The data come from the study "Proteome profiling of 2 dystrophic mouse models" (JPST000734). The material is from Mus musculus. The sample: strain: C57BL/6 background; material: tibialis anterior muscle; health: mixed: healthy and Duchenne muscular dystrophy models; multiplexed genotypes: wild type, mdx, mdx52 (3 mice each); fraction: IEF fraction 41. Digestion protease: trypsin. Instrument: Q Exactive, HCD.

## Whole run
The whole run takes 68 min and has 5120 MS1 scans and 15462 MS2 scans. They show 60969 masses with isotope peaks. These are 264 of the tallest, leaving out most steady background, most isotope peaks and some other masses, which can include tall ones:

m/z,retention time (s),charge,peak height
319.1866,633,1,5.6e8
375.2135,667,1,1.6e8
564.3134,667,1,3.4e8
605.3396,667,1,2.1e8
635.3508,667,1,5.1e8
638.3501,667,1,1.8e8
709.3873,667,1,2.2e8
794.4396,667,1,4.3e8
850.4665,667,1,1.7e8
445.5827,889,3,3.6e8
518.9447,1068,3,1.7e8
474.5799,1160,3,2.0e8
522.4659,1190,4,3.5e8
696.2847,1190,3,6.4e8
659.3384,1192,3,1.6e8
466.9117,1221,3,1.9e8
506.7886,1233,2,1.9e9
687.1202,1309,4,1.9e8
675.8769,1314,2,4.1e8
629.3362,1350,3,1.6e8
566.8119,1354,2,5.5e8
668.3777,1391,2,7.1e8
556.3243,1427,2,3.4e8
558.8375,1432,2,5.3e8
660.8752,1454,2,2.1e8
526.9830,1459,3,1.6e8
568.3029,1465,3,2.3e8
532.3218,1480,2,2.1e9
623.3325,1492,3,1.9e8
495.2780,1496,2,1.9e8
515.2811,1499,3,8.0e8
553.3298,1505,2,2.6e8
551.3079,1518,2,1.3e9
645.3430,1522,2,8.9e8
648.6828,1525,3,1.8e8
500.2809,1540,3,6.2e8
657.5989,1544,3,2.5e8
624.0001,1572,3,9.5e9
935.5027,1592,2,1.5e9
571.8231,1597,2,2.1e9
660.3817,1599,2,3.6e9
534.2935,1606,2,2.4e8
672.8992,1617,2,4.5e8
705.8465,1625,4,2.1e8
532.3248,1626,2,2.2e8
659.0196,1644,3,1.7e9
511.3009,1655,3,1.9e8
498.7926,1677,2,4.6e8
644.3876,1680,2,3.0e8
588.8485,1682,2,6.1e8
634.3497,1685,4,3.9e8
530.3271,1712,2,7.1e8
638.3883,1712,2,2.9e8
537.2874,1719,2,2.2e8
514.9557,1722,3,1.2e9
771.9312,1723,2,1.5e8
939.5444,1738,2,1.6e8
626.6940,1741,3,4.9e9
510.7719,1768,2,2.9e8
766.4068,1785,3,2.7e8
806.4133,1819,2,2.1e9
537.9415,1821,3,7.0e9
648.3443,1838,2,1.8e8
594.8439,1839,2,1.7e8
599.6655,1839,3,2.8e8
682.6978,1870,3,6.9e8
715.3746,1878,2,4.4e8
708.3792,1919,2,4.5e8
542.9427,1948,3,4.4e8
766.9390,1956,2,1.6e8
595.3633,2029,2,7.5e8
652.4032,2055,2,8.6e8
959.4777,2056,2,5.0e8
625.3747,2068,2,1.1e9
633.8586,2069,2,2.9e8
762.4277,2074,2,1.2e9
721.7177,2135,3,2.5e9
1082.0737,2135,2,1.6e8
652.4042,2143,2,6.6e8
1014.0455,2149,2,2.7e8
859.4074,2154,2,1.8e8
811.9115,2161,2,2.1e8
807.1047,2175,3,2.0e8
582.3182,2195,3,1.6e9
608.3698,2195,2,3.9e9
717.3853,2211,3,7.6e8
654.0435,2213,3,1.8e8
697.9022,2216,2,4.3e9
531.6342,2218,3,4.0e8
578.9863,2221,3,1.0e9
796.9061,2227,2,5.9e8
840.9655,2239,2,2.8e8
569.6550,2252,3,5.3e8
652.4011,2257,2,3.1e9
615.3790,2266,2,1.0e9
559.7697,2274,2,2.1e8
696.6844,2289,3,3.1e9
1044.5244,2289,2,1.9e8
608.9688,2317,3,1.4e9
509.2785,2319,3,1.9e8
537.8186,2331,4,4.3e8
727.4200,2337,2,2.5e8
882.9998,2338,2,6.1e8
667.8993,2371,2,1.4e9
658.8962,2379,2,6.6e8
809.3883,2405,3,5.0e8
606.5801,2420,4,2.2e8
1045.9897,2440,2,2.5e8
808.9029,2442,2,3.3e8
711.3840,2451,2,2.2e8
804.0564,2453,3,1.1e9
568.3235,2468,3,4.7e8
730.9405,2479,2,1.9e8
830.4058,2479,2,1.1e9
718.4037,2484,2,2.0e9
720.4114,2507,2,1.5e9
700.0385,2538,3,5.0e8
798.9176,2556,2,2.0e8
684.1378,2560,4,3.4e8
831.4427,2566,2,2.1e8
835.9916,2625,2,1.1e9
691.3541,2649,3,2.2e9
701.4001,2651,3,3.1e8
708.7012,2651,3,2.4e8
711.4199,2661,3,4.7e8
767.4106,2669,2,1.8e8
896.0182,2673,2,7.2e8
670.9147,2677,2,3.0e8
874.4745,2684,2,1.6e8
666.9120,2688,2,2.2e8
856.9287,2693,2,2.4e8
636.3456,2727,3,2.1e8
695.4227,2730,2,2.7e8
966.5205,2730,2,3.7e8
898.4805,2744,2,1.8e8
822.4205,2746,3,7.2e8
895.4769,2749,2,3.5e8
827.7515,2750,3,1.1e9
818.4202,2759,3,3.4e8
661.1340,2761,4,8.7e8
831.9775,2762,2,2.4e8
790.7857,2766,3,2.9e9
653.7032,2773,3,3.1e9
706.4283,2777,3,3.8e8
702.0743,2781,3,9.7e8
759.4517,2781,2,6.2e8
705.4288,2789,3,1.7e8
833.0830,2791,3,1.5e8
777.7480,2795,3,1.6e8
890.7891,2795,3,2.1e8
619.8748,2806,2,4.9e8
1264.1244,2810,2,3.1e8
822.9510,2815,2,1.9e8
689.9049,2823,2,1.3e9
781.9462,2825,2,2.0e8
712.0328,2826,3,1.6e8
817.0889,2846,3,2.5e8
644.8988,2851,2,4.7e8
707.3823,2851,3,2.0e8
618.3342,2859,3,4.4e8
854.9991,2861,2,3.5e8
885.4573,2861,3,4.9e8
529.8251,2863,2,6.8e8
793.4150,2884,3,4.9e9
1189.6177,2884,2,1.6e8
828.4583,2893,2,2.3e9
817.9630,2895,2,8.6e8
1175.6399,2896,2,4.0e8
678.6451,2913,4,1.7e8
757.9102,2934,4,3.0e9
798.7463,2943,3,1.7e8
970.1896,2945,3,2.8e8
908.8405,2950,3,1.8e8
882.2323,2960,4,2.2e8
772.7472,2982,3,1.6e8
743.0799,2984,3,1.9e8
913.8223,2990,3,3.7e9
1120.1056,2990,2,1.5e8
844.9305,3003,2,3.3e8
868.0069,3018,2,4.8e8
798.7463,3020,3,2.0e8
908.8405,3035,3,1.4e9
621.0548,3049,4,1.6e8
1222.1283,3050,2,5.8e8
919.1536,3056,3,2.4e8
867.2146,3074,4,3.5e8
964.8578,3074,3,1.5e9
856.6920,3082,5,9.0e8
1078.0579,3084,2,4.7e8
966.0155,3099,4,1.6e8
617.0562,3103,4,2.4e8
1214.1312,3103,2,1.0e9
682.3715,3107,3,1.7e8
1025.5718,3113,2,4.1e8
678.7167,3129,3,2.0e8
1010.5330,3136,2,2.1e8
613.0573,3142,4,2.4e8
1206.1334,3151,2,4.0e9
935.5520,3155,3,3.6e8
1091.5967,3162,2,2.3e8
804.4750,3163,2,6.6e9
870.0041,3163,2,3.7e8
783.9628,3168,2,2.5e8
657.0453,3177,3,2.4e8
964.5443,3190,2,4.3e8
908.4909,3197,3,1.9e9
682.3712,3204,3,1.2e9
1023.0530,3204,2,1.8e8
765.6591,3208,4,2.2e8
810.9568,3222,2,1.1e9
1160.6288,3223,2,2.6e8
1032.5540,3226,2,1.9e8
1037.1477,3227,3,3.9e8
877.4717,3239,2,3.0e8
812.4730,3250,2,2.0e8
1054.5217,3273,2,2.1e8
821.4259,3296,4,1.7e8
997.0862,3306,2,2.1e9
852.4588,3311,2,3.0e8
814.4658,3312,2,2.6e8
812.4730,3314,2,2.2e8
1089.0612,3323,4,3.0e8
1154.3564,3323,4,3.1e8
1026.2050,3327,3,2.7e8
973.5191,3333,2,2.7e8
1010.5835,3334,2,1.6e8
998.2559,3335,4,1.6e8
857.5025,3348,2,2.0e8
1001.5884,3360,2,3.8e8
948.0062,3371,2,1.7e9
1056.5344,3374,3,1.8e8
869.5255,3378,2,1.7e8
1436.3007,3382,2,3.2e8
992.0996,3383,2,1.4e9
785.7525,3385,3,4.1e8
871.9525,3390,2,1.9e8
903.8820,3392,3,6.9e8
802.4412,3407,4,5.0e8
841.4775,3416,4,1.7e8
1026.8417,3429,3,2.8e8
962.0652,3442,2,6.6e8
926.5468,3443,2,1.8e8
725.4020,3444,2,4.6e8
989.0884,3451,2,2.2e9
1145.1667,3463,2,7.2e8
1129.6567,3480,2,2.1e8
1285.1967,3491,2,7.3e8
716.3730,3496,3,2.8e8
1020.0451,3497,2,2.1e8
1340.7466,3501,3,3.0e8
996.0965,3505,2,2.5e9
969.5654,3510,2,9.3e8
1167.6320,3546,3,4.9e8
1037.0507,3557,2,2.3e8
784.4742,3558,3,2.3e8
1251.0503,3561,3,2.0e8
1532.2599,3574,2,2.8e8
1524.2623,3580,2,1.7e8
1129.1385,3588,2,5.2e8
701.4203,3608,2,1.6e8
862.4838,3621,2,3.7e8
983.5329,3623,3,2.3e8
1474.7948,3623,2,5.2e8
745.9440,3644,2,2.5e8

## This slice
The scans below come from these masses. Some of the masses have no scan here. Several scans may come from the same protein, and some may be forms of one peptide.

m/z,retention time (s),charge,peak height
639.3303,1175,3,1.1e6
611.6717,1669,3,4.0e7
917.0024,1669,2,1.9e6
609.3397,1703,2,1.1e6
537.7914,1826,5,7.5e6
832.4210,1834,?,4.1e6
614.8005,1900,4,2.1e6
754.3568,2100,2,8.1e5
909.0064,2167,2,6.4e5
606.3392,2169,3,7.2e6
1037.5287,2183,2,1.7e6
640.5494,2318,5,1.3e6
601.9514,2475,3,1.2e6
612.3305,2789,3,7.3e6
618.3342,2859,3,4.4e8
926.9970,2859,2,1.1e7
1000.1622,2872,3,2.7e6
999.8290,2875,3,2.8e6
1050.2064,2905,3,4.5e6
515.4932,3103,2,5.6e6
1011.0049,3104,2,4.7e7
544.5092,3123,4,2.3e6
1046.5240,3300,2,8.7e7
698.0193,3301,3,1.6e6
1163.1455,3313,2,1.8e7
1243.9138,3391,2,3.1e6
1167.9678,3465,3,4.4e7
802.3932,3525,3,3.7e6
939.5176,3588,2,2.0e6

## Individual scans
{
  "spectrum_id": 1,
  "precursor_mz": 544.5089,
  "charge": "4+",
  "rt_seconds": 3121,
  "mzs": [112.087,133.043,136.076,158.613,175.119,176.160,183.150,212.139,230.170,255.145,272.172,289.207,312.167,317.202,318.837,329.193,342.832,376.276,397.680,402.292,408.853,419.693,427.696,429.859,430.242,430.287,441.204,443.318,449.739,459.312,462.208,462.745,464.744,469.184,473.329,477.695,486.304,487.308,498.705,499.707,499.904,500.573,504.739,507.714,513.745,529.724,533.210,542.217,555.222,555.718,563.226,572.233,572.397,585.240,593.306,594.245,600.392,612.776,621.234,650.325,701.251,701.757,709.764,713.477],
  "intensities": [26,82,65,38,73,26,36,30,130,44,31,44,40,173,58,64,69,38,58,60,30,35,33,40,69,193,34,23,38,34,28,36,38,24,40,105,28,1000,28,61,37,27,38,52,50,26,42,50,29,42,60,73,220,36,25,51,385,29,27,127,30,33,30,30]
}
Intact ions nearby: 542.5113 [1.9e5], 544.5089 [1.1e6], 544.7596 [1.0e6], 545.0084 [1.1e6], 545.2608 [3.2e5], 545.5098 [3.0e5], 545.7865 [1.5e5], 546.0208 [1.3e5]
Fragment matches: 175.119 is y(1); 272.172 is y(2); 329.193 is y(3); 430.242 is y(4); 593.306 is y(5); 650.325 is y(6); 594.245 is y(10)++; 317.202 is b(1); 430.287 is b(2); 487.308 is b(3); 600.392 is b(4); 713.477 is b(5); 255.145 is y(2)-NH3; 312.167 is y(3)-NH3; 585.240 is y(10)-H2O++; 289.207 is a(1); 402.292 is a(2); 459.312 is a(3); 572.397 is a(4); 112.087 is immonium R-NH3; 133.043 is immonium C(cam); 136.076 is immonium Y; 230.170 is tag ion
Ranking:
  [TMT6plex]-SLGLIC[Carbamidomethyl]DEC[Carbamidomethyl]PIGYTGPR with a calcium ion in place of two protons (+37.947 Da) (unlocalised) (confidence 0.90)

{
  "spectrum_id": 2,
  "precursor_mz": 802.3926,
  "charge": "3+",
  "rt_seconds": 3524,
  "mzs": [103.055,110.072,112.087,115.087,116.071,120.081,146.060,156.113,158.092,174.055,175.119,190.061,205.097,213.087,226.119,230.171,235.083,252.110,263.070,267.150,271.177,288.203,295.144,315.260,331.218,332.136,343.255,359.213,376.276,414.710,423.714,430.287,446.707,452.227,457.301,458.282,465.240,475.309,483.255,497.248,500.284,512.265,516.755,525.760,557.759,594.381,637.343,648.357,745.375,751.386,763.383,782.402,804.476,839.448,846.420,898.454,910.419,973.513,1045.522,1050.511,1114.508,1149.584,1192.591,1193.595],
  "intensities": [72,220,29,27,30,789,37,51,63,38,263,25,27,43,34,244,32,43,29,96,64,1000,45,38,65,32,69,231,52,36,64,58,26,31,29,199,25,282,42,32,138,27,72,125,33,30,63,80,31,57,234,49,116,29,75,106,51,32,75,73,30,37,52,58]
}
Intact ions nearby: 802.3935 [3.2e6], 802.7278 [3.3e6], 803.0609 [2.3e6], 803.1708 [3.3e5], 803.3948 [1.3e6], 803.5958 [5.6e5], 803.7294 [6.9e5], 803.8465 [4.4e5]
Fragment matches: 175.119 is y(1); 288.203 is y(2); 500.284 is y(4); 637.343 is y(5); 751.386 is y(6); 898.454 is y(7); 1045.522 is y(8); 1192.591 is y(9); 359.213 is b(1); 458.282 is b(2); 648.357 is b(3); 763.383 is b(4); 910.419 is b(5); 1114.508 is b(7); 158.092 is y(1)-NH3; 271.177 is y(2)-NH3; 483.255 is y(4)-NH3; 745.375 is b(4)-H2O; 846.420 is b(5)-CH4SO; 1050.511 is b(7)-CH4SO; 1149.584 is b(8)-CH4SO; 331.218 is a(1); 430.287 is a(2); 205.097 is internal-FG; 213.087 is internal-PD; 252.110 is internal-NH; 263.070 is internal-DM[Oxidation]; 267.150 is internal-FF-CO; 295.144 is internal-FF; 110.072 is immonium H; 112.087 is immonium R-NH3; 120.081 is immonium F; 230.171 is tag ion; 1193.595 is y(9) M+1
Ranking:
  [TMT6plex]-EVW[Trp->Kynurenin]DM[Oxidation]FGVFFFNHPDLR (confidence 0.90)

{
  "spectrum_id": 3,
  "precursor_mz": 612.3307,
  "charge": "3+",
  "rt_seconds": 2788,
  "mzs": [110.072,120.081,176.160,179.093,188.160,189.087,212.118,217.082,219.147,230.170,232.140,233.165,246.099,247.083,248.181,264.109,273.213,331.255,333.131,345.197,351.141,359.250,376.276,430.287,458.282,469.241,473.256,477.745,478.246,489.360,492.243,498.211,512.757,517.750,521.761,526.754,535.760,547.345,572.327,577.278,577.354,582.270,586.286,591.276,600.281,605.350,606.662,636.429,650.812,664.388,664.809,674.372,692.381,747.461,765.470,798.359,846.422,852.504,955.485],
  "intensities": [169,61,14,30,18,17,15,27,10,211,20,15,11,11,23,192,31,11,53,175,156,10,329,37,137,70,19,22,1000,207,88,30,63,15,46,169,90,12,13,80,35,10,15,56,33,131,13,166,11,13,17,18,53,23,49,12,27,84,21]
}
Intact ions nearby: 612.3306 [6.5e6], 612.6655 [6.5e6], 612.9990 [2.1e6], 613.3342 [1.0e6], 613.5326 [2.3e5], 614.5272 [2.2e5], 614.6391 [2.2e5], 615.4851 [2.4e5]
Fragment matches: 376.276 is y(1); 489.360 is y(2); 636.429 is y(3); 765.470 is y(4); 852.504 is y(5); 345.197 is b(1); 458.282 is b(2); 605.350 is b(3); 692.381 is b(4); 846.422 is b(6); 492.243 is b(7)++; 535.760 is b(8)++; 600.281 is b(9)++; 359.250 is y(1)-NH3; 747.461 is y(4)-H2O; 674.372 is b(4)-H2O; 526.754 is b(8)-H2O++; 591.276 is b(9)-H2O++; 664.809 is b(10)-H2O++; 430.287 is a(2); 577.354 is a(3); 664.388 is a(4); 189.087 is internal-SE-CO; 217.082 is internal-SE; 110.072 is immonium H; 120.081 is immonium F; 230.170 is tag ion
Ranking:
  [TMT6plex]-DLFSD[Dehydrated]GHSEFLK[TMT6plex] (confidence 0.85)

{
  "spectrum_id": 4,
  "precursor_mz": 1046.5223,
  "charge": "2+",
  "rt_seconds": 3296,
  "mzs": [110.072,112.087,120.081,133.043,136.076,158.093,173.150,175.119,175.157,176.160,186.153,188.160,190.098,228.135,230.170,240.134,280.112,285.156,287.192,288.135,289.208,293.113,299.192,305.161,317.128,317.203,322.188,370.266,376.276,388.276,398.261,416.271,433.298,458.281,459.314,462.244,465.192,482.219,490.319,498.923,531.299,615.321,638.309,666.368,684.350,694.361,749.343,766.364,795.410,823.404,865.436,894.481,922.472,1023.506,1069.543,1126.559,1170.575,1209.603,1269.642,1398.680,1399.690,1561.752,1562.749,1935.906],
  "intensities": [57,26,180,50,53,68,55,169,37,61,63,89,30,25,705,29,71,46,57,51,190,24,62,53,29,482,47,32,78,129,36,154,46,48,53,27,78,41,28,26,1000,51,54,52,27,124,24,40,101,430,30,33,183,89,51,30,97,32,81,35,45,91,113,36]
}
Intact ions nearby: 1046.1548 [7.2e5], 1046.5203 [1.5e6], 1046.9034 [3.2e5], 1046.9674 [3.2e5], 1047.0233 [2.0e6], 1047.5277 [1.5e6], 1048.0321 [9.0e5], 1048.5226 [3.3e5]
Fragment matches: 175.119 is y(1); 322.188 is y(2); 482.219 is y(3); 638.309 is y(5); 766.364 is y(6); 865.436 is y(7); 1023.506 is y(9); 1170.575 is y(10); 1269.642 is y(11); 1398.680 is y(12); 1561.752 is y(13); 317.203 is b(1); 416.271 is b(2); 531.299 is b(3); 694.361 is b(4); 823.404 is b(5); 922.472 is b(6); 1069.543 is b(7); 1126.559 is b(8); 158.093 is y(1)-NH3; 305.161 is y(2)-NH3; 465.192 is y(3)-NH3; 749.343 is y(6)-NH3; 398.261 is b(2)-H2O; 1209.603 is b(9)-H2O; 289.208 is a(1); 388.276 is a(2); 666.368 is a(4); 795.410 is a(5); 894.481 is a(6); 228.135 is internal-VQ; 285.156 is internal-VQG; 293.113 is internal-YE; 317.128 is internal-GVC[Carbamidomethyl]; 112.087 is immonium R-NH3; 120.081 is immonium F; 133.043 is immonium C(cam); 136.076 is immonium Y; 230.170 is tag ion; 1399.690 is y(12) M+1; 1562.749 is y(13) M+1
Ranking:
  [TMT6plex]-SVDYEVFGTVQGVC[Carbamidomethyl]FR (confidence 0.99)

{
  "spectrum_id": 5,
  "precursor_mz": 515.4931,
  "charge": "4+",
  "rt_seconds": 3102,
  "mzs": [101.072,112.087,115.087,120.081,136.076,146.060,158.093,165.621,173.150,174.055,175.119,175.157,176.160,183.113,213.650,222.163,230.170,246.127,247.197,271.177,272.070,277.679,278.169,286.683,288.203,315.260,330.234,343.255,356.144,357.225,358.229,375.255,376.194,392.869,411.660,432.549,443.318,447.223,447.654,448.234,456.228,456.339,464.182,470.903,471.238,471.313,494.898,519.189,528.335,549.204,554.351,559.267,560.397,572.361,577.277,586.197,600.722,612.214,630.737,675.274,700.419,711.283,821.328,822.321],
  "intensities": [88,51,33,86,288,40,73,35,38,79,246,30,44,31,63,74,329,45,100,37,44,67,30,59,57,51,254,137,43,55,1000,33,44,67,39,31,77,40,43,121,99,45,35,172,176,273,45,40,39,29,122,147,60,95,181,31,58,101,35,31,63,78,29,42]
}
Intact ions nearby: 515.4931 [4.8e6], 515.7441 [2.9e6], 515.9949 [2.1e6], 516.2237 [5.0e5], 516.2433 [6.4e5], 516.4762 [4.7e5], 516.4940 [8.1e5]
Fragment matches: 175.119 is y(1); 288.203 is y(2); 448.234 is y(3); 577.277 is y(4); 549.204 is y(8)++; 630.737 is y(9)++; 358.229 is b(1); 471.313 is b(2); 572.361 is b(3); 700.419 is b(4); 158.093 is y(1)-NH3; 271.177 is y(2)-NH3; 559.267 is y(4)-H2O; 554.351 is b(3)-H2O; 330.234 is a(1); 443.318 is a(2); 101.072 is immonium Q; 112.087 is immonium R-NH3; 120.081 is immonium F; 136.076 is immonium Y; 230.170 is tag ion
Ranking:
  [TMT6plex]-QITQVYGFYDEC[Carbamidomethyl]LR with a calcium ion in place of two protons (+37.947 Da); the site is not settled (confidence 0.90)

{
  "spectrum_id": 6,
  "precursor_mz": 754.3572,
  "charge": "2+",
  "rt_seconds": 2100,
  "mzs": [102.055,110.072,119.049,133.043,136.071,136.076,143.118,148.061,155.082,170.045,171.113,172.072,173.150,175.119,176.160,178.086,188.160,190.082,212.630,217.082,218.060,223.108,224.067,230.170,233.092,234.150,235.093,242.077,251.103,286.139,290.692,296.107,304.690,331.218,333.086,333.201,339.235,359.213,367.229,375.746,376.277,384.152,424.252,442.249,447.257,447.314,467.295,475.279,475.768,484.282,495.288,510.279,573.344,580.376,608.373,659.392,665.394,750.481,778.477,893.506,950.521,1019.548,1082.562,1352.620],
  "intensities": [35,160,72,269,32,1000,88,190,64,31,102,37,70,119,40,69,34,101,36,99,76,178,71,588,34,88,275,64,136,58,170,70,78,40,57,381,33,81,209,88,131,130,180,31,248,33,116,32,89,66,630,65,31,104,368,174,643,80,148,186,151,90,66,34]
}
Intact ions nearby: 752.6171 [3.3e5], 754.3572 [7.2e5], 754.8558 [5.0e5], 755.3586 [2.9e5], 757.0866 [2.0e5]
Fragment matches: 148.061 is y(1); 235.093 is y(2); 367.229 is b(1); 424.252 is b(2); 495.288 is b(3); 608.373 is b(4); 665.394 is b(5); 778.477 is b(6); 893.506 is b(7); 447.257 is b(7)++; 950.521 is b(8); 475.768 is b(8)++; 217.082 is y(2)-H2O; 339.235 is a(1); 467.295 is a(3); 580.376 is a(4); 750.481 is a(6); 143.118 is internal-IG-CO; 171.113 is internal-IG; 218.060 is internal-GC[Carbamidomethyl]; 223.108 is internal-YS-CO; 233.092 is internal-YS-H2O; 251.103 is internal-YS; 286.139 is internal-GLD; 333.086 is internal-DGC[Carbamidomethyl]; 102.055 is immonium E; 110.072 is immonium H; 133.043 is immonium C(cam); 136.076 is immonium Y; 230.170 is tag ion
Ranking:
  [TMT6plex]-HGAIGLDGC[Carbamidomethyl]YSE (confidence 0.99)

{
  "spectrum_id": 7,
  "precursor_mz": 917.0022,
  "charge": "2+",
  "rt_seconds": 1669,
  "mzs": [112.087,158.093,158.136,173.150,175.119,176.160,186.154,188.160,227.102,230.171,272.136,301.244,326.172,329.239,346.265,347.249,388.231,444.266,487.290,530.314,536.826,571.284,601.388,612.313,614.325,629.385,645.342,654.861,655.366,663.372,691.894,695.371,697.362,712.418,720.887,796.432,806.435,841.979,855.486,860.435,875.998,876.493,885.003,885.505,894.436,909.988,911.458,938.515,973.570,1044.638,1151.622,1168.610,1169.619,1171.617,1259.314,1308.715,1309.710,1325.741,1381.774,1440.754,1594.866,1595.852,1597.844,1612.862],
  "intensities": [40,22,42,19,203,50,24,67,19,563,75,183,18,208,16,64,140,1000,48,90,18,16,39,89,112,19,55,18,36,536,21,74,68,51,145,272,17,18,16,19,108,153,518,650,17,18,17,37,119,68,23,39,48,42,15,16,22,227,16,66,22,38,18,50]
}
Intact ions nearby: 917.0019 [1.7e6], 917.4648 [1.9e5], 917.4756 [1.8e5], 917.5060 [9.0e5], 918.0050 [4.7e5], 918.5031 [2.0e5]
Fragment matches: 175.119 is y(1); 388.231 is y(3); 614.325 is y(5); 860.435 is y(7); 695.371 is y(10)++; 329.239 is b(1); 444.266 is b(2); 973.570 is b(5); 536.826 is b(6)++; 158.093 is y(1)-NH3; 272.136 is y(2)-NH3; 697.362 is y(6)-CH4SO; 796.432 is y(7)-CH4SO; 911.458 is y(8)-CH4SO; 1325.741 is y(10)-CH4SO; 663.372 is y(10)-CH4SO++; 1381.774 is b(9)-CH4SO; 301.244 is a(1); 885.003 is parent-CH4SO++; 326.172 is internal-PEV; 530.314 is internal-DGK[TMT6plex]; 629.385 is internal-GK[TMT6plex]DV; 645.342 is internal-DGK[TMT6plex]D; 112.087 is immonium R-NH3; 230.171 is tag ion; 885.505 is parent-CH4SO++ M+1
Ranking:
  [TMT6plex]-VDGK[TMT6plex]DVM[Oxidation]PEVNR (confidence 0.99)

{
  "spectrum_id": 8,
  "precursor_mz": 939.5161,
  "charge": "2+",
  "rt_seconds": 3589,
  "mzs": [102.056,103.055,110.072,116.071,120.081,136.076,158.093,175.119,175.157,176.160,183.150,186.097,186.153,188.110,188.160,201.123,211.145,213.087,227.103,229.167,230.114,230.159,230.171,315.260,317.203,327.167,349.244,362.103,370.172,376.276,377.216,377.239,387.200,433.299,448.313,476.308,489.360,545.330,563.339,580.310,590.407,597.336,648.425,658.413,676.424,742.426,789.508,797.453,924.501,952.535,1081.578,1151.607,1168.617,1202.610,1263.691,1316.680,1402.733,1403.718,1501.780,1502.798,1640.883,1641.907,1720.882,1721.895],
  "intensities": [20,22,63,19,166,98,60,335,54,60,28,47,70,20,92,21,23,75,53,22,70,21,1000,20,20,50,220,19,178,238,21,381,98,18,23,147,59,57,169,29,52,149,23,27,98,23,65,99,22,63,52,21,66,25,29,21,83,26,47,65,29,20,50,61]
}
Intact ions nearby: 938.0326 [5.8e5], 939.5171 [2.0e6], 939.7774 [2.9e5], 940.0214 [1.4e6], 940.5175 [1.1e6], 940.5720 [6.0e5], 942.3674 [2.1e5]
Fragment matches: 175.119 is y(1); 387.200 is y(3); 597.336 is y(5); 797.453 is y(7); 1202.610 is y(10); 1402.733 is y(12); 377.239 is b(1); 476.308 is b(2); 563.339 is b(3); 676.424 is b(4); 789.508 is b(5); 952.535 is b(6); 1081.578 is b(7); 1168.617 is b(8); 158.093 is y(1)-NH3; 370.172 is y(3)-NH3; 580.310 is y(5)-NH3; 545.330 is b(3)-H2O; 658.413 is b(4)-H2O; 1263.691 is b(9)-H2O; 349.244 is a(1); 448.313 is a(2); 648.425 is a(4); 183.150 is internal-IP-CO; 201.123 is internal-SI; 211.145 is internal-IP; 213.087 is internal-PD; 102.056 is immonium E; 120.081 is immonium F; 230.171 is tag ion
Ranking:
  [TMT6plex]-FVSILM[Dioxidation]ESIPLPDR (confidence 0.90)

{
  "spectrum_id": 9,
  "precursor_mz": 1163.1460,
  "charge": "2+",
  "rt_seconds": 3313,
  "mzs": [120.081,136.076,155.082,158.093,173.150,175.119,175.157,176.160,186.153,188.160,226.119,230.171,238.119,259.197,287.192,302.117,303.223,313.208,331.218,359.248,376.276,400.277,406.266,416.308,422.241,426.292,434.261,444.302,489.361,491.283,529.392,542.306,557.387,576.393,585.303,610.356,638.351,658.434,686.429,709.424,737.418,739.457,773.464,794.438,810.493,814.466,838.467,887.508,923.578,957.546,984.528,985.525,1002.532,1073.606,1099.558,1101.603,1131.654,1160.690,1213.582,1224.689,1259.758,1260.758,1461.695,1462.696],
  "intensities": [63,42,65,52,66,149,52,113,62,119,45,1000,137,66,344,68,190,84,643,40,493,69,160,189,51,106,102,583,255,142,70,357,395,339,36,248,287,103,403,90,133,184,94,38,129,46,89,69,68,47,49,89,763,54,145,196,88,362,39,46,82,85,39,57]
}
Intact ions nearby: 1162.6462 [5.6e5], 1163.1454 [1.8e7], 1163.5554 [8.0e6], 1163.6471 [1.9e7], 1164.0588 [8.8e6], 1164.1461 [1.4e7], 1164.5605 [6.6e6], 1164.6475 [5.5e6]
Fragment matches: 376.276 is y(1); 489.361 is y(2); 576.393 is y(3); 739.457 is y(4); 810.493 is y(5); 923.578 is y(6); 1224.689 is y(9); 331.218 is b(1); 444.302 is b(2); 557.387 is b(3); 686.429 is b(4); 773.464 is b(5); 887.508 is b(6); 1002.532 is b(7); 1101.603 is b(8); 359.248 is y(1)-NH3; 1160.690 is y(9)-CH4SO; 1259.758 is y(10)-CH4SO; 426.292 is b(2)-H2O; 984.528 is b(7)-H2O; 303.223 is a(1); 416.308 is a(2); 529.392 is a(3); 658.434 is a(4); 1073.606 is a(8); 155.082 is internal-PG; 302.117 is internal-PGM[Oxidation]; 136.076 is immonium Y; 230.171 is tag ion; 1260.758 is y(10)-CH4SO M+1
Ranking:
  [TMT6plex]-TILESNDVPGM[Oxidation]LAYSLK[TMT6plex] (confidence 0.99)

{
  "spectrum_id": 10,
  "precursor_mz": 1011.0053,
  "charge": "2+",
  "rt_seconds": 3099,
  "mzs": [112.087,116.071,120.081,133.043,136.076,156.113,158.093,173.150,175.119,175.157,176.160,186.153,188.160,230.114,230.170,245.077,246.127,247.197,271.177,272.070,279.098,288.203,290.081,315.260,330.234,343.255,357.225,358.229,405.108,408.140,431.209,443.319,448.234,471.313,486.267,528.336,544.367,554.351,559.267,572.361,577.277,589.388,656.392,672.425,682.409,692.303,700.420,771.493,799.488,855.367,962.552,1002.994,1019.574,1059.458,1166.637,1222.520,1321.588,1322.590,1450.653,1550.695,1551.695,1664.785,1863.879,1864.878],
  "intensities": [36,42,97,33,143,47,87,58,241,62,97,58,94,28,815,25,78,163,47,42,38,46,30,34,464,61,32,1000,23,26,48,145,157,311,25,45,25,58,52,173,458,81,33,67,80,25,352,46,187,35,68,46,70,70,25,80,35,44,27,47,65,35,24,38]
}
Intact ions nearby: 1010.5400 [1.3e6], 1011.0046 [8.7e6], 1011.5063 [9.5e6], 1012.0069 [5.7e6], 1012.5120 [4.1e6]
Against scan 5, this peptide measures about 37.95 Da lighter. Recurring here: scan 5's b(1), b(2), b(3), b(4), y(1), y(2), y(3) and y(4).
Fragment matches: 175.119 is y(1); 288.203 is y(2); 448.234 is y(3); 577.277 is y(4); 692.303 is y(5); 855.367 is y(6); 1059.458 is y(8); 1222.520 is y(9); 1321.588 is y(10); 1550.695 is y(12); 358.229 is b(1); 471.313 is b(2); 572.361 is b(3); 700.420 is b(4); 799.488 is b(5); 962.552 is b(6); 1019.574 is b(7); 1166.637 is b(8); 158.093 is y(1)-NH3; 271.177 is y(2)-NH3; 431.209 is y(3)-NH3; 559.267 is y(4)-H2O; 554.351 is b(3)-H2O; 682.409 is b(4)-H2O; 330.234 is a(1); 443.319 is a(2); 544.367 is a(3); 672.425 is a(4); 771.493 is a(5); 230.114 is internal-TQ; 245.077 is internal-DE; 272.070 is internal-EC[Carbamidomethyl]-H2O; 279.098 is internal-YD; 290.081 is internal-EC[Carbamidomethyl]; 405.108 is internal-DEC[Carbamidomethyl]; 408.140 is internal-YDE; 112.087 is immonium R-NH3; 120.081 is immonium F; 133.043 is immonium C(cam); 136.076 is immonium Y; 230.170 is tag ion; 1322.590 is y(10) M+1; 1551.695 is y(12) M+1
Ranking:
  [TMT6plex]-QITQVYGFYDEC[Carbamidomethyl]LR (confidence 0.99)

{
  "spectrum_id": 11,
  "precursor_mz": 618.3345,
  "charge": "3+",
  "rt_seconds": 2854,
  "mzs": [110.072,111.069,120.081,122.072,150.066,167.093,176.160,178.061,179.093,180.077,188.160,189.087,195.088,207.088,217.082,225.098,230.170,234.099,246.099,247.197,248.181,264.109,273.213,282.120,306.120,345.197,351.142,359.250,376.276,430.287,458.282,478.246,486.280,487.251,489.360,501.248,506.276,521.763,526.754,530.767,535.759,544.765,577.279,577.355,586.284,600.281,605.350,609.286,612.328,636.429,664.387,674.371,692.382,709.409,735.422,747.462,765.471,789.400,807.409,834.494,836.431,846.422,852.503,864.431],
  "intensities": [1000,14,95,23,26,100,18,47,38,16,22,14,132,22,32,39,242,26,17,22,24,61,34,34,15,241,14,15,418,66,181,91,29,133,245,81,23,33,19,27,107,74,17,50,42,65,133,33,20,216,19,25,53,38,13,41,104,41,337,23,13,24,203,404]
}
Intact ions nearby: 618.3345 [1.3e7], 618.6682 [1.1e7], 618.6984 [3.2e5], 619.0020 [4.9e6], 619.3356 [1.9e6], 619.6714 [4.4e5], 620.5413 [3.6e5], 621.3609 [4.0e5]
Compared with scan 3, this peptide measures about 18.01 Da heavier. Shared peaks include scan 3's b(2), b(3), b(4), y(1), y(2), y(3), y(4) and y(5). Moved by the same mass, divided by the ion's charge: scan 3's b(6) to 864.431, b(7)++ to 501.248, b(8)++ to 544.765, b(9)++ to 609.286.
Fragment matches: 376.276 is y(1); 489.360 is y(2); 636.429 is y(3); 765.471 is y(4); 852.503 is y(5); 345.197 is b(1); 458.282 is b(2); 605.350 is b(3); 692.382 is b(4); 807.409 is b(5); 864.431 is b(6); 501.248 is b(7)++; 544.765 is b(8)++; 609.286 is b(9)++; 359.250 is y(1)-NH3; 747.462 is y(4)-H2O; 834.494 is y(5)-H2O; 486.280 is y(6)-H2O++; 674.371 is b(4)-H2O; 789.400 is b(5)-H2O; 846.422 is b(6)-H2O; 535.759 is b(8)-H2O++; 600.281 is b(9)-H2O++; 430.287 is a(2); 577.355 is a(3); 664.387 is a(4); 836.431 is a(6); 612.328 is parent-H2O+++; 167.093 is internal-GH-CO; 189.087 is internal-SE-CO; 195.088 is internal-GH; 207.088 is internal-HS-H2O; 217.082 is internal-SE; 225.098 is internal-HS; 264.109 is internal-GHS-H2O; 282.120 is internal-GHS; 110.072 is immonium H; 120.081 is immonium F; 230.170 is tag ion
Ranking:
  [TMT6plex]-DLFSDGHSEFLK[TMT6plex] (confidence 0.99)

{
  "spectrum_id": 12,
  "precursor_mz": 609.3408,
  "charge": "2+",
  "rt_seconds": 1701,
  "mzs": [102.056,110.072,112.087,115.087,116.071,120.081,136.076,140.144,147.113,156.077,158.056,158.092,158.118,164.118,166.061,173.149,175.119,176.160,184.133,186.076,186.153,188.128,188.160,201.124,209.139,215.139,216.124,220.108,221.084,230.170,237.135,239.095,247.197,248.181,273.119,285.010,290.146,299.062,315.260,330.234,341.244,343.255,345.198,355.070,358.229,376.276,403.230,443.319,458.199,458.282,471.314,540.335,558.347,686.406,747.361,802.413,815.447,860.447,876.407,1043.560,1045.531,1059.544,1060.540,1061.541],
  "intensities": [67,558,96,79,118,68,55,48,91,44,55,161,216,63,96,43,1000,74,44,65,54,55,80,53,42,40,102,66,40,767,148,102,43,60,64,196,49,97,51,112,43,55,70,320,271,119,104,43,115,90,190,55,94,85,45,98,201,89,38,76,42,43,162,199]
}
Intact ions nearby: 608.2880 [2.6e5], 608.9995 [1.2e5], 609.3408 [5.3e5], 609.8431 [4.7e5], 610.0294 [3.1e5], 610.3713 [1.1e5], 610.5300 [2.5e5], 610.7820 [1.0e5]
Fragment matches: 175.119 is y(1); 290.146 is y(2); 403.230 is y(3); 747.361 is y(6); 860.447 is y(7); 358.229 is b(1); 471.314 is b(2); 558.347 is b(3); 686.406 is b(4); 815.447 is b(5); 1043.560 is b(7); 158.092 is y(1)-NH3; 273.119 is y(2)-NH3; 540.335 is b(3)-H2O; 330.234 is a(1); 443.319 is a(2); 102.056 is immonium E; 112.087 is immonium R-NH3; 230.170 is tag ion
Ranking:
  [TMT6plex]-QLSQELDR (confidence 0.99)

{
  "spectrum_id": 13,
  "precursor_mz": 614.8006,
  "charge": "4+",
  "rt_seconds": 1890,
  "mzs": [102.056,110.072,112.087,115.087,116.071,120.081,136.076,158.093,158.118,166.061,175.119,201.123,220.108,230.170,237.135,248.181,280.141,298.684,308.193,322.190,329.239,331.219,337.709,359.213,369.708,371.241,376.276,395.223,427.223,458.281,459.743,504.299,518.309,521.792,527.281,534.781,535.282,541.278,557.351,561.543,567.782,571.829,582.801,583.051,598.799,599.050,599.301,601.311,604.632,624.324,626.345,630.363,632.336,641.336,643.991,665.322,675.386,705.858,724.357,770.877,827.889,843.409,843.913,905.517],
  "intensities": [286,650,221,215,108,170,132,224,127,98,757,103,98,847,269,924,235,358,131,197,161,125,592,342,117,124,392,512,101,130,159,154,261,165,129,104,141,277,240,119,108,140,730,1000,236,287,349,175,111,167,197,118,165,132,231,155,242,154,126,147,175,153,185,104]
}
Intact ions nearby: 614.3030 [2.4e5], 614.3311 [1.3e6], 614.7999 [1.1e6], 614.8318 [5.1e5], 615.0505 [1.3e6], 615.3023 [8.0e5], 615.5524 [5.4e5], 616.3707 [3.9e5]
Fragment matches: 175.119 is y(1); 369.708 is y(5)++; 427.223 is y(6)++; 359.213 is b(1); 322.190 is b(3)++; 158.093 is y(1)-NH3; 371.241 is y(3)-CH4SO; 518.309 is y(4)-CH4SO; 337.709 is y(5)-CH4SO++; 395.223 is y(6)-CH4SO++; 626.345 is b(3)-NH3; 331.219 is a(1); 598.799 is parent-CH4SO++++; 102.056 is immonium E; 112.087 is immonium R-NH3; 120.081 is immonium F; 230.170 is tag ion; 599.050 is parent-CH4SO++++ M+1; 599.301 is parent-CH4SO++++ M+2
Ranking:
  [TMT6plex]-EQRPM[Oxidation]EELSEEDRFM[Oxidation]LR (confidence 0.90)

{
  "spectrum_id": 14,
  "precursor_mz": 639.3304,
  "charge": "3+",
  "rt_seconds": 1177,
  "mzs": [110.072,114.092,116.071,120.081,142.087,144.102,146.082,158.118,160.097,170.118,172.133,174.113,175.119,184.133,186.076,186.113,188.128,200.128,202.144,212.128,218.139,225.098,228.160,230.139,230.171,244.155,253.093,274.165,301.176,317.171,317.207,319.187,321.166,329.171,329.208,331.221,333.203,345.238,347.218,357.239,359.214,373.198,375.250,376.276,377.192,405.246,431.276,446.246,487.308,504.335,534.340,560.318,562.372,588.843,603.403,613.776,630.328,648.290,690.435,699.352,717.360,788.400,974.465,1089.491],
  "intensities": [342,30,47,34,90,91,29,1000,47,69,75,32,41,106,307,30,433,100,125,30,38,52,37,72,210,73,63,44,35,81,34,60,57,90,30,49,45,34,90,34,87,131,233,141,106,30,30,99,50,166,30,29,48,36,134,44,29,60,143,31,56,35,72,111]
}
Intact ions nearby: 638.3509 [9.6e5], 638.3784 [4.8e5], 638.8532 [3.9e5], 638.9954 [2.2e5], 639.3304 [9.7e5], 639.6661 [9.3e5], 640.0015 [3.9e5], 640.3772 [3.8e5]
Fragment matches: 376.276 is y(1); 504.335 is y(2); 603.403 is y(3); 690.435 is y(4); 359.214 is b(1); 446.246 is b(2); 630.328 is b(4); 717.360 is b(5); 788.400 is b(6); 974.465 is b(8); 1089.491 is b(9); 613.776 is b(10)++; 487.308 is y(2)-NH3; 244.155 is y(2)-NH3++; 405.246 is y(5)-H2O++; 699.352 is b(5)-H2O; 648.290 is b(11)-H2O++; 331.221 is a(1); 110.072 is immonium H; 230.171 is tag ion
Ranking:
  [TMT6plex]-ESPSSAADDHSVQK[TMT6plex] (confidence 0.99)

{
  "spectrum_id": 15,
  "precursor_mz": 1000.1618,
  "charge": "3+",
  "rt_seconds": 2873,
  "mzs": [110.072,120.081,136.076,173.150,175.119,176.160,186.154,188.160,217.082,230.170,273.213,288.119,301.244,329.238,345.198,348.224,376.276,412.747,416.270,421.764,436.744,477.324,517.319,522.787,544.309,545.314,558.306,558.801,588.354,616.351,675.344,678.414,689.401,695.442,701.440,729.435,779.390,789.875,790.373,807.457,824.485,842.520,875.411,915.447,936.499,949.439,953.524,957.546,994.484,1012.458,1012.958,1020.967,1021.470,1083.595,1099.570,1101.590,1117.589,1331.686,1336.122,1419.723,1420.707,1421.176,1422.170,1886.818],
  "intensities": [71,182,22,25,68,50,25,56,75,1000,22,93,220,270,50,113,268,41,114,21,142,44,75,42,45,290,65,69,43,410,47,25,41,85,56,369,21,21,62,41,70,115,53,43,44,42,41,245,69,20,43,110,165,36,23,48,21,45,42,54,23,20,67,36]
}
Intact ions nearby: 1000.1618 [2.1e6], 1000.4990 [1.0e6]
Fragment matches: 376.276 is y(1); 695.442 is y(3); 348.224 is y(3)++; 824.485 is y(4); 412.747 is y(4)++; 953.524 is y(5); 558.801 is y(6)++; 1331.686 is y(8); 789.875 is y(10)++; 875.411 is y(12)++; 1020.967 is y(15)++; 329.238 is b(1); 416.270 is b(2); 545.314 is b(3); 616.351 is b(4); 729.435 is b(5); 842.520 is b(6); 957.546 is b(7); 1101.590 is b(9); 1419.723 is b(12); 678.414 is y(3)-NH3; 807.457 is y(4)-NH3; 936.499 is y(5)-NH3; 1099.570 is y(6)-NH3; 1012.458 is y(15)-NH3++; 1083.595 is b(9)-H2O; 301.244 is a(1); 517.319 is a(3); 588.354 is a(4); 701.440 is a(5); 217.082 is internal-SE; 288.119 is internal-SEA; 120.081 is immonium F; 136.076 is immonium Y; 230.170 is tag ion; 790.373 is y(10)++ M+1; 1012.958 is y(15)-NH3++ M+1; 1021.470 is y(15)++ M+1
Ranking:
  [TMT6plex]-VSEALLDGSFGNC[Carbamidomethyl]SSQYEEYRK[TMT6plex] via the M+1 peak (confidence 0.98)

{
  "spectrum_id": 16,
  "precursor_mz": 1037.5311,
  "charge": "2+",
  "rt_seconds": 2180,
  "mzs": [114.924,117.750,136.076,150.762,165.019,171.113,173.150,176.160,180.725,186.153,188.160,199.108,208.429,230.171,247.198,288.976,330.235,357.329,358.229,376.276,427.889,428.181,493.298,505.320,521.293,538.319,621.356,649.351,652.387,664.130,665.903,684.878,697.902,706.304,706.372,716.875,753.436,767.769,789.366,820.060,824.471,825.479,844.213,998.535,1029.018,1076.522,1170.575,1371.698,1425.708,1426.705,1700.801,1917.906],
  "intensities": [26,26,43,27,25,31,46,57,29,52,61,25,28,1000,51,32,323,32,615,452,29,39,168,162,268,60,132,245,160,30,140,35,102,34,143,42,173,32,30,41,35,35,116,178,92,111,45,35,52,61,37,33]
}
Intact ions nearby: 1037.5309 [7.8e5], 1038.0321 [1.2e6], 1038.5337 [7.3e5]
Fragment matches: 376.276 is y(1); 505.320 is y(2); 652.387 is y(3); 753.436 is y(4); 824.471 is y(5); 998.535 is y(7); 1170.575 is y(9); 1425.708 is y(12); 358.229 is b(1); 521.293 is b(2); 649.351 is b(3); 706.372 is b(4); 1076.522 is b(8); 330.235 is a(1); 493.298 is a(2); 621.356 is a(3); 1029.018 is parent-NH3++; 171.113 is internal-PT-CO; 199.108 is internal-PT; 136.076 is immonium Y; 230.171 is tag ion; 825.479 is y(5) M+1; 1426.705 is y(12) M+1
Ranking:
  [TMT6plex]-QYQGPTGDSSATFEK[TMT6plex] (confidence 0.99)

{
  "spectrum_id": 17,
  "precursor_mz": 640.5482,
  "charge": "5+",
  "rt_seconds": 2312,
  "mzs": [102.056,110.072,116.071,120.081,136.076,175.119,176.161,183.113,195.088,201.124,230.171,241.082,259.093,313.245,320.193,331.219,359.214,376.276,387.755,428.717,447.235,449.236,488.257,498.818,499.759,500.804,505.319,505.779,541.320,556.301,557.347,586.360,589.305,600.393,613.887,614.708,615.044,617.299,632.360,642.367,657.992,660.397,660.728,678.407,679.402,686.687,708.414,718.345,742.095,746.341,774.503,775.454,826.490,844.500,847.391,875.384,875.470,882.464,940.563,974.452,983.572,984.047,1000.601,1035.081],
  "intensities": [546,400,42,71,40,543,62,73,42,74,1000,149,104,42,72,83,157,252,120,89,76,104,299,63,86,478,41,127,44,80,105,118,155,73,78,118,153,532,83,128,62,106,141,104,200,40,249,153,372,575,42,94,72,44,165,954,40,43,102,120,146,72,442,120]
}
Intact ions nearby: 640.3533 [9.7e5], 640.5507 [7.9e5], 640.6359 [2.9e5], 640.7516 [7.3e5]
Fragment matches: 175.119 is y(1); 774.503 is y(4); 387.755 is y(4)++; 1000.601 is y(6); 500.804 is y(6)++; 557.347 is y(7)++; 613.887 is y(8)++; 678.407 is y(9)++; 614.708 is y(11)+++; 660.397 is y(12)+++; 679.402 is y(13)+++; 708.414 is y(14)+++; 742.095 is y(15)+++; 359.214 is b(1); 488.257 is b(2); 617.299 is b(3); 746.341 is b(4); 875.384 is b(5); 974.452 is b(6); 657.992 is b(13)+++; 983.572 is y(6)-NH3; 331.219 is a(1); 589.305 is a(3); 718.345 is a(4); 847.391 is a(5); 183.113 is internal-VT-H2O; 195.088 is internal-GH; 201.124 is internal-VT; 241.082 is internal-EE-H2O; 259.093 is internal-EE; 600.393 is internal-EK[TMT6plex]L; 826.490 is internal-PEK[TMT6plex]LE; 102.056 is immonium E; 110.072 is immonium H; 230.171 is tag ion; 615.044 is y(11)+++ M+1; 660.728 is y(12)+++ M+1
Ranking:
  [TMT6plex]-EEEEEVTSGHK[TMT6plex]EELIPEK[TMT6plex]LER via the M+1 peak (confidence 0.99)

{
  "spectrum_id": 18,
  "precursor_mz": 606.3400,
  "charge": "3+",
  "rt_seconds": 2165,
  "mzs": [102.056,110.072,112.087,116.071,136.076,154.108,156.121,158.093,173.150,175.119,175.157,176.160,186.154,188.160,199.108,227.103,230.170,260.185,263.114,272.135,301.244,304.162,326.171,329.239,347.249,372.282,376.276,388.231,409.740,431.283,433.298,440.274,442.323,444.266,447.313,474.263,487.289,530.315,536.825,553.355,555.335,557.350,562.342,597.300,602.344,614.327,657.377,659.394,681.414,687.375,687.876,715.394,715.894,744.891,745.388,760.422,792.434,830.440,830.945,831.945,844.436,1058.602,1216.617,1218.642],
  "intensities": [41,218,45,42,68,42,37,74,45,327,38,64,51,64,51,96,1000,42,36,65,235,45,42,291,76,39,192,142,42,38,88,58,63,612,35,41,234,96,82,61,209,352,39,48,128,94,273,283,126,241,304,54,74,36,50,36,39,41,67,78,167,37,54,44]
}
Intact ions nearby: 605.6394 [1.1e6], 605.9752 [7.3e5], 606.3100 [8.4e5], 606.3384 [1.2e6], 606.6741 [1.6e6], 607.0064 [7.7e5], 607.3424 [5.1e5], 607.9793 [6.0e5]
Compared with scan 7, this peptide measures about 15.99 Da lighter. The peaks in common include scan 7's b(1), b(2), b(6)++, y(1), y(3) and y(5). Shifted by that mass, divided by the ion's charge: scan 7's y(7) to 844.436, y(10)++ to 687.375.
Fragment matches: 175.119 is y(1); 388.231 is y(3); 614.327 is y(5); 844.436 is y(7); 687.375 is y(10)++; 744.891 is y(11)++; 329.239 is b(1); 444.266 is b(2); 487.289 is b(5)++; 536.825 is b(6)++; 602.344 is b(7)++; 715.394 is b(9)++; 158.093 is y(1)-NH3; 272.135 is y(2)-NH3; 597.300 is y(5)-NH3; 301.244 is a(1); 326.171 is internal-PEV; 530.315 is internal-DGK[TMT6plex]; 102.056 is immonium E; 112.087 is immonium R-NH3; 230.170 is tag ion; 687.876 is y(10)++ M+1; 715.894 is b(9)++ M+1; 745.388 is y(11)++ M+1
Ranking:
  [TMT6plex]-VDGK[TMT6plex]DVMPEVNR (confidence 0.99)

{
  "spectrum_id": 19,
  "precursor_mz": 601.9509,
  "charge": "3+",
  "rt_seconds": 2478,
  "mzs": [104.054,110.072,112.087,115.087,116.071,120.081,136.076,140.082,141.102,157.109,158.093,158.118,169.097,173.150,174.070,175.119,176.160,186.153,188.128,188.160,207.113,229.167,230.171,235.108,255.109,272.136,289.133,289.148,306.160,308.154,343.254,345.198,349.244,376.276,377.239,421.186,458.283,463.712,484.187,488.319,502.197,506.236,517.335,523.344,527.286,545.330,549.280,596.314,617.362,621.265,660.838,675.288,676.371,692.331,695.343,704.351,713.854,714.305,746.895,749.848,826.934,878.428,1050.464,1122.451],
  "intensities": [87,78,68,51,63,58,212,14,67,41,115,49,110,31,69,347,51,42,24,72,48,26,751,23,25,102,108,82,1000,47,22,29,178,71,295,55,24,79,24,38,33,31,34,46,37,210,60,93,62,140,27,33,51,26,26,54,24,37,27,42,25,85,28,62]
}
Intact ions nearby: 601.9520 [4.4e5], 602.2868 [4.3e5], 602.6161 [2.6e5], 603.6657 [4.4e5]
Fragment matches: 175.119 is y(1); 306.160 is y(2); 421.186 is y(3); 289.148 is y(4)++; 463.712 is y(7)++; 714.305 is y(12)++; 377.239 is b(1); 545.330 is b(3); 676.371 is b(4); 878.428 is b(6); 692.331 is b(10)++; 749.848 is b(11)++; 157.109 is y(1)-H2O; 158.093 is y(1)-NH3; 289.133 is y(2)-NH3; 675.288 is y(5)-NH3; 349.244 is a(1); 517.335 is a(3); 141.102 is internal-PA-CO; 169.097 is internal-PA; 207.113 is internal-AY-CO; 235.108 is internal-AY; 272.136 is internal-DR; 502.197 is internal-PAMSD; 506.236 is internal-AYDR; 104.054 is immonium M; 112.087 is immonium R-NH3; 120.081 is immonium F; 136.076 is immonium Y; 230.171 is tag ion
Ranking:
  [TMT6plex]-FPAMSDAYDRDMR (confidence 0.99)

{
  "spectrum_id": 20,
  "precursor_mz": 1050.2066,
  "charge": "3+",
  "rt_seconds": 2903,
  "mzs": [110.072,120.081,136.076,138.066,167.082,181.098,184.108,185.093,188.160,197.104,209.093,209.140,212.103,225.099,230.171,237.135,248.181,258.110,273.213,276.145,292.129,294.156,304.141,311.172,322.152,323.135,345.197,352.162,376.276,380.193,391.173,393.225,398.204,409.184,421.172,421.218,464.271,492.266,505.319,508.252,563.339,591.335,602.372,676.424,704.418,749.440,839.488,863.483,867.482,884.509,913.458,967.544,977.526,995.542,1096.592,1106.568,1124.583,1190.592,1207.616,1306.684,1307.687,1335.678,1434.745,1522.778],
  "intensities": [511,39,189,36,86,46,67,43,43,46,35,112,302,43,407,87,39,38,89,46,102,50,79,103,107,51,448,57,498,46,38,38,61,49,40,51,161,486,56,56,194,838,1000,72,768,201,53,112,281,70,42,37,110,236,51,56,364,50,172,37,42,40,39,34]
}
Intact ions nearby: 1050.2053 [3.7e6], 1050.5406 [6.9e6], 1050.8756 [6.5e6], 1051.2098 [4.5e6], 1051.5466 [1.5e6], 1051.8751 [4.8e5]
Fragment matches: 376.276 is y(1); 505.319 is y(2); 602.372 is y(3); 749.440 is y(4); 863.483 is y(5); 977.526 is y(6); 1106.568 is y(7); 1207.616 is y(8); 1306.684 is y(9); 345.197 is b(1); 492.266 is b(2); 591.335 is b(3); 704.418 is b(4); 867.482 is b(5); 995.542 is b(6); 1124.583 is b(7); 1335.678 is b(9); 1434.745 is b(10); 1190.592 is y(8)-NH3; 913.458 is b(14)-NH3++; 464.271 is a(2); 563.339 is a(3); 676.424 is a(4); 839.488 is a(5); 967.544 is a(6); 1096.592 is a(7); 1307.687 is a(9); 167.082 is internal-SP-H2O; 184.108 is internal-PN-CO; 185.093 is internal-SP; 197.104 is internal-SH-CO; 209.140 is internal-HV-CO; 212.103 is internal-PN; 225.099 is internal-SH; 237.135 is internal-HV; 258.110 is internal-QE; 292.129 is internal-YQ; 304.141 is internal-PSH-H2O; 311.172 is internal-PNV; 322.152 is internal-PSH; 398.204 is internal-PNVS; 409.184 is internal-SPSH; 421.172 is internal-YQE; 421.218 is internal-PSHV; 110.072 is immonium H; 120.081 is immonium F; 136.076 is immonium Y; 230.171 is tag ion
Ranking:
  [TMT6plex]-DFVIYQEPNVSPSHVTENNFPEK[TMT6plex] (confidence 0.99)

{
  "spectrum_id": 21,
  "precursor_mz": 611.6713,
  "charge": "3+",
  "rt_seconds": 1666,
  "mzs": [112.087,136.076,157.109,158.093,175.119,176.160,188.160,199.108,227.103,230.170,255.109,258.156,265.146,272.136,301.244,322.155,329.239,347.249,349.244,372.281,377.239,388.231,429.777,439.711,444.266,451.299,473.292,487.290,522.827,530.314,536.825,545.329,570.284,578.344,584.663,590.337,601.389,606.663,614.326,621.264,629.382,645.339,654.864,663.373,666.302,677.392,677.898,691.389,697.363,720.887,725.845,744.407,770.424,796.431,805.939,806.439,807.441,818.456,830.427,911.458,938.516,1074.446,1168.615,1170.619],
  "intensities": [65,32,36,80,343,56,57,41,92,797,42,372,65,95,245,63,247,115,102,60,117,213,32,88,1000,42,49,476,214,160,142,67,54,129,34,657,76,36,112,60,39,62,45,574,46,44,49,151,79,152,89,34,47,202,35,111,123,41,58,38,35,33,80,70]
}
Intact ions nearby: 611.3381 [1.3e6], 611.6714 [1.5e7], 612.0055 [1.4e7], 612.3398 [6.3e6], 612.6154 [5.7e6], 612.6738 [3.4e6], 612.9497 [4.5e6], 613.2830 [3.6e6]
Same neutral mass as scan 7, at another charge and at about the same time. Shared peaks include scan 7's b(1), b(2), b(6)++, y(1), y(3) and y(5).
Fragment matches: 175.119 is y(1); 388.231 is y(3); 614.326 is y(5); 329.239 is b(1); 444.266 is b(2); 429.777 is b(4)++; 487.290 is b(5)++; 536.825 is b(6)++; 157.109 is y(1)-H2O; 158.093 is y(1)-NH3; 272.136 is y(2)-NH3; 697.363 is y(6)-CH4SO; 796.431 is y(7)-CH4SO; 911.458 is y(8)-CH4SO; 301.244 is a(1); 473.292 is a(3); 590.337 is parent-CH4SO+++; 530.314 is internal-DGK[TMT6plex]; 629.382 is internal-GK[TMT6plex]DV; 645.339 is internal-DGK[TMT6plex]D; 112.087 is immonium R-NH3; 230.170 is tag ion
Ranking:
  [TMT6plex]-VDGK[TMT6plex]DVM[Oxidation]PEVNR (confidence 0.99)

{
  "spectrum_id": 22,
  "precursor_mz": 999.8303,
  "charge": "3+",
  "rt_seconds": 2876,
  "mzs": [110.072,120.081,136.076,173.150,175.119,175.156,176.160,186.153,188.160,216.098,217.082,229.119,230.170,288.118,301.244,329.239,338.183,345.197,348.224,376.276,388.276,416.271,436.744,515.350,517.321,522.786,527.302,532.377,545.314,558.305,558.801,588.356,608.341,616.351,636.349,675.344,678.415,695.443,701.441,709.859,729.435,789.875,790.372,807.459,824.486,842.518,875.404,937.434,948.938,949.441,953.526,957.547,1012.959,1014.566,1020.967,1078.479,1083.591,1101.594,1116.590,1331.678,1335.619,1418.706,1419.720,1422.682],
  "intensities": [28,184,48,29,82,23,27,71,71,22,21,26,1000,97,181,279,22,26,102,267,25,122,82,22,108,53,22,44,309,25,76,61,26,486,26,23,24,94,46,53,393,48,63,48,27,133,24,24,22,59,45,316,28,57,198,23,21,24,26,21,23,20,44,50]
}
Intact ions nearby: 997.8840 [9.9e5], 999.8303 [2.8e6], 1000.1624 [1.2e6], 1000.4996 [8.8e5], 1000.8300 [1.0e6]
Fragment matches: 376.276 is y(1); 532.377 is y(2); 695.443 is y(3); 348.224 is y(3)++; 824.486 is y(4); 953.526 is y(5); 1116.590 is y(6); 558.801 is y(6)++; 1331.678 is y(8); 1418.706 is y(9); 709.859 is y(9)++; 789.875 is y(10)++; 875.404 is y(12)++; 948.938 is y(13)++; 1020.967 is y(15)++; 1078.479 is y(16)++; 329.239 is b(1); 416.271 is b(2); 545.314 is b(3); 616.351 is b(4); 729.435 is b(5); 842.518 is b(6); 957.547 is b(7); 1014.566 is b(8); 1101.594 is b(9); 1419.720 is b(12); 515.350 is y(2)-NH3; 678.415 is y(3)-NH3; 807.459 is y(4)-NH3; 527.302 is b(3)-H2O; 1083.591 is b(9)-H2O; 301.244 is a(1); 388.276 is a(2); 517.321 is a(3); 588.356 is a(4); 701.441 is a(5); 216.098 is internal-SQ; 217.082 is internal-SE; 229.119 is internal-LD; 288.118 is internal-SEA; 120.081 is immonium F; 136.076 is immonium Y; 230.170 is tag ion; 790.372 is y(10)++ M+1
Ranking:
  [TMT6plex]-VSEALLDGSFGNC[Carbamidomethyl]SSQYEEYRK[TMT6plex] (confidence 0.99)

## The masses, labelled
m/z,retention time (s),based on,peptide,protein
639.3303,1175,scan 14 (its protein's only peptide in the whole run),[TMT6plex]-ESPSSAADDHSVQK[TMT6plex],Bltp1 (rests on one peptide)
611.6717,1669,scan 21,[TMT6plex]-VDGK[TMT6plex]DVM[Oxidation]PEVNR,Gpi
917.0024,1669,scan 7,[TMT6plex]-VDGK[TMT6plex]DVM[Oxidation]PEVNR,Gpi
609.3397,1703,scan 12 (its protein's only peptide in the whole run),[TMT6plex]-QLSQELDR,Pibf1 (rests on one peptide)
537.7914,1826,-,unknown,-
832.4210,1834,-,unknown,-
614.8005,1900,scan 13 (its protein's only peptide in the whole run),[TMT6plex]-EQRPM[Oxidation]EELSEEDRFM[Oxidation]LR,Fmnl1 (rests on one peptide)
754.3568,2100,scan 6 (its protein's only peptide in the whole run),[TMT6plex]-HGAIGLDGC[Carbamidomethyl]YSE,Ankrd52 (rests on one peptide)
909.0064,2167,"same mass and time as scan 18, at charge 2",[TMT6plex]-VDGK[TMT6plex]DVMPEVNR,Gpi
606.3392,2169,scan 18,[TMT6plex]-VDGK[TMT6plex]DVMPEVNR,Gpi
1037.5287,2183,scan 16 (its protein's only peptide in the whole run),[TMT6plex]-QYQGPTGDSSATFEK[TMT6plex],Slc1a5 (rests on one peptide)
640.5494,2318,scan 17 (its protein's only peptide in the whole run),[TMT6plex]-EEEEEVTSGHK[TMT6plex]EELIPEK[TMT6plex]LER via the M+1 peak,Naa16 (rests on one peptide)
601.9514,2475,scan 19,[TMT6plex]-FPAMSDAYDRDMR,Pnp
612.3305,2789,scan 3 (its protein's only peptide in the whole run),[TMT6plex]-DLFSD[Dehydrated]GHSEFLK[TMT6plex],Pdia3 (rests on one peptide)
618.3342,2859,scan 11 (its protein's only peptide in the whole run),[TMT6plex]-DLFSDGHSEFLK[TMT6plex],Pdia3 (rests on one peptide)
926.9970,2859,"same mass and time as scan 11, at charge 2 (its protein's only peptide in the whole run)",[TMT6plex]-DLFSDGHSEFLK[TMT6plex],Pdia3 (rests on one peptide)
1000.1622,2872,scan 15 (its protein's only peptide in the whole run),[TMT6plex]-VSEALLDGSFGNC[Carbamidomethyl]SSQYEEYRK[TMT6plex] via the M+1 peak,Naa16 (rests on one peptide)
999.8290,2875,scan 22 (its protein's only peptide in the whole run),[TMT6plex]-VSEALLDGSFGNC[Carbamidomethyl]SSQYEEYRK[TMT6plex],Naa16 (rests on one peptide)
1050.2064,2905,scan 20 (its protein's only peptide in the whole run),[TMT6plex]-DFVIYQEPNVSPSHVTENNFPEK[TMT6plex],Otud4 (rests on one peptide)
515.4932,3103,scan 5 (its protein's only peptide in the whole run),[TMT6plex]-QITQVYGFYDEC[Carbamidomethyl]LR + a calcium ion in place of two protons (+37.947 Da) (site open),Ppp4c (or a close relative) (rests on one peptide)
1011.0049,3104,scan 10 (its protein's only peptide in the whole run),[TMT6plex]-QITQVYGFYDEC[Carbamidomethyl]LR,Ppp4c (or a close relative) (rests on one peptide)
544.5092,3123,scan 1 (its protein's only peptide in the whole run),[TMT6plex]-SLGLIC[Carbamidomethyl]DEC[Carbamidomethyl]PIGYTGPR + a calcium ion in place of two protons (+37.947 Da) (site open),Lama2 (rests on one peptide)
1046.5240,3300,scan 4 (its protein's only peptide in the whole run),[TMT6plex]-SVDYEVFGTVQGVC[Carbamidomethyl]FR,Acyp2 (rests on one peptide)
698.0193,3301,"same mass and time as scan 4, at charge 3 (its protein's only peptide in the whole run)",[TMT6plex]-SVDYEVFGTVQGVC[Carbamidomethyl]FR,Acyp2 (rests on one peptide)
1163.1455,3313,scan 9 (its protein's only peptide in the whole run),[TMT6plex]-TILESNDVPGM[Oxidation]LAYSLK[TMT6plex],Psmd1 (rests on one peptide)
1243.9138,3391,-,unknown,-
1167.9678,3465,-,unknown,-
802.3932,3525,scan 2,[TMT6plex]-EVW[Trp->Kynurenin]DM[Oxidation]FGVFFFNHPDLR,Ndufs3
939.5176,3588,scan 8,[TMT6plex]-FVSILM[Dioxidation]ESIPLPDR,Pnp

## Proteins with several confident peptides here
- Scans 8 and 19: 2 peptides of Purine nucleoside phosphorylase (Pnp, P23492). These scans cover residues 159-171 and 274-287 of its 289 residues.
- Scans 15, 17 and 22: 2 peptides of N-alpha-acetyltransferase 16, NatA auxiliary subunit (Naa16, Q9DBB4). These scans cover residues 629-649 and 804-825 of its 864 residues.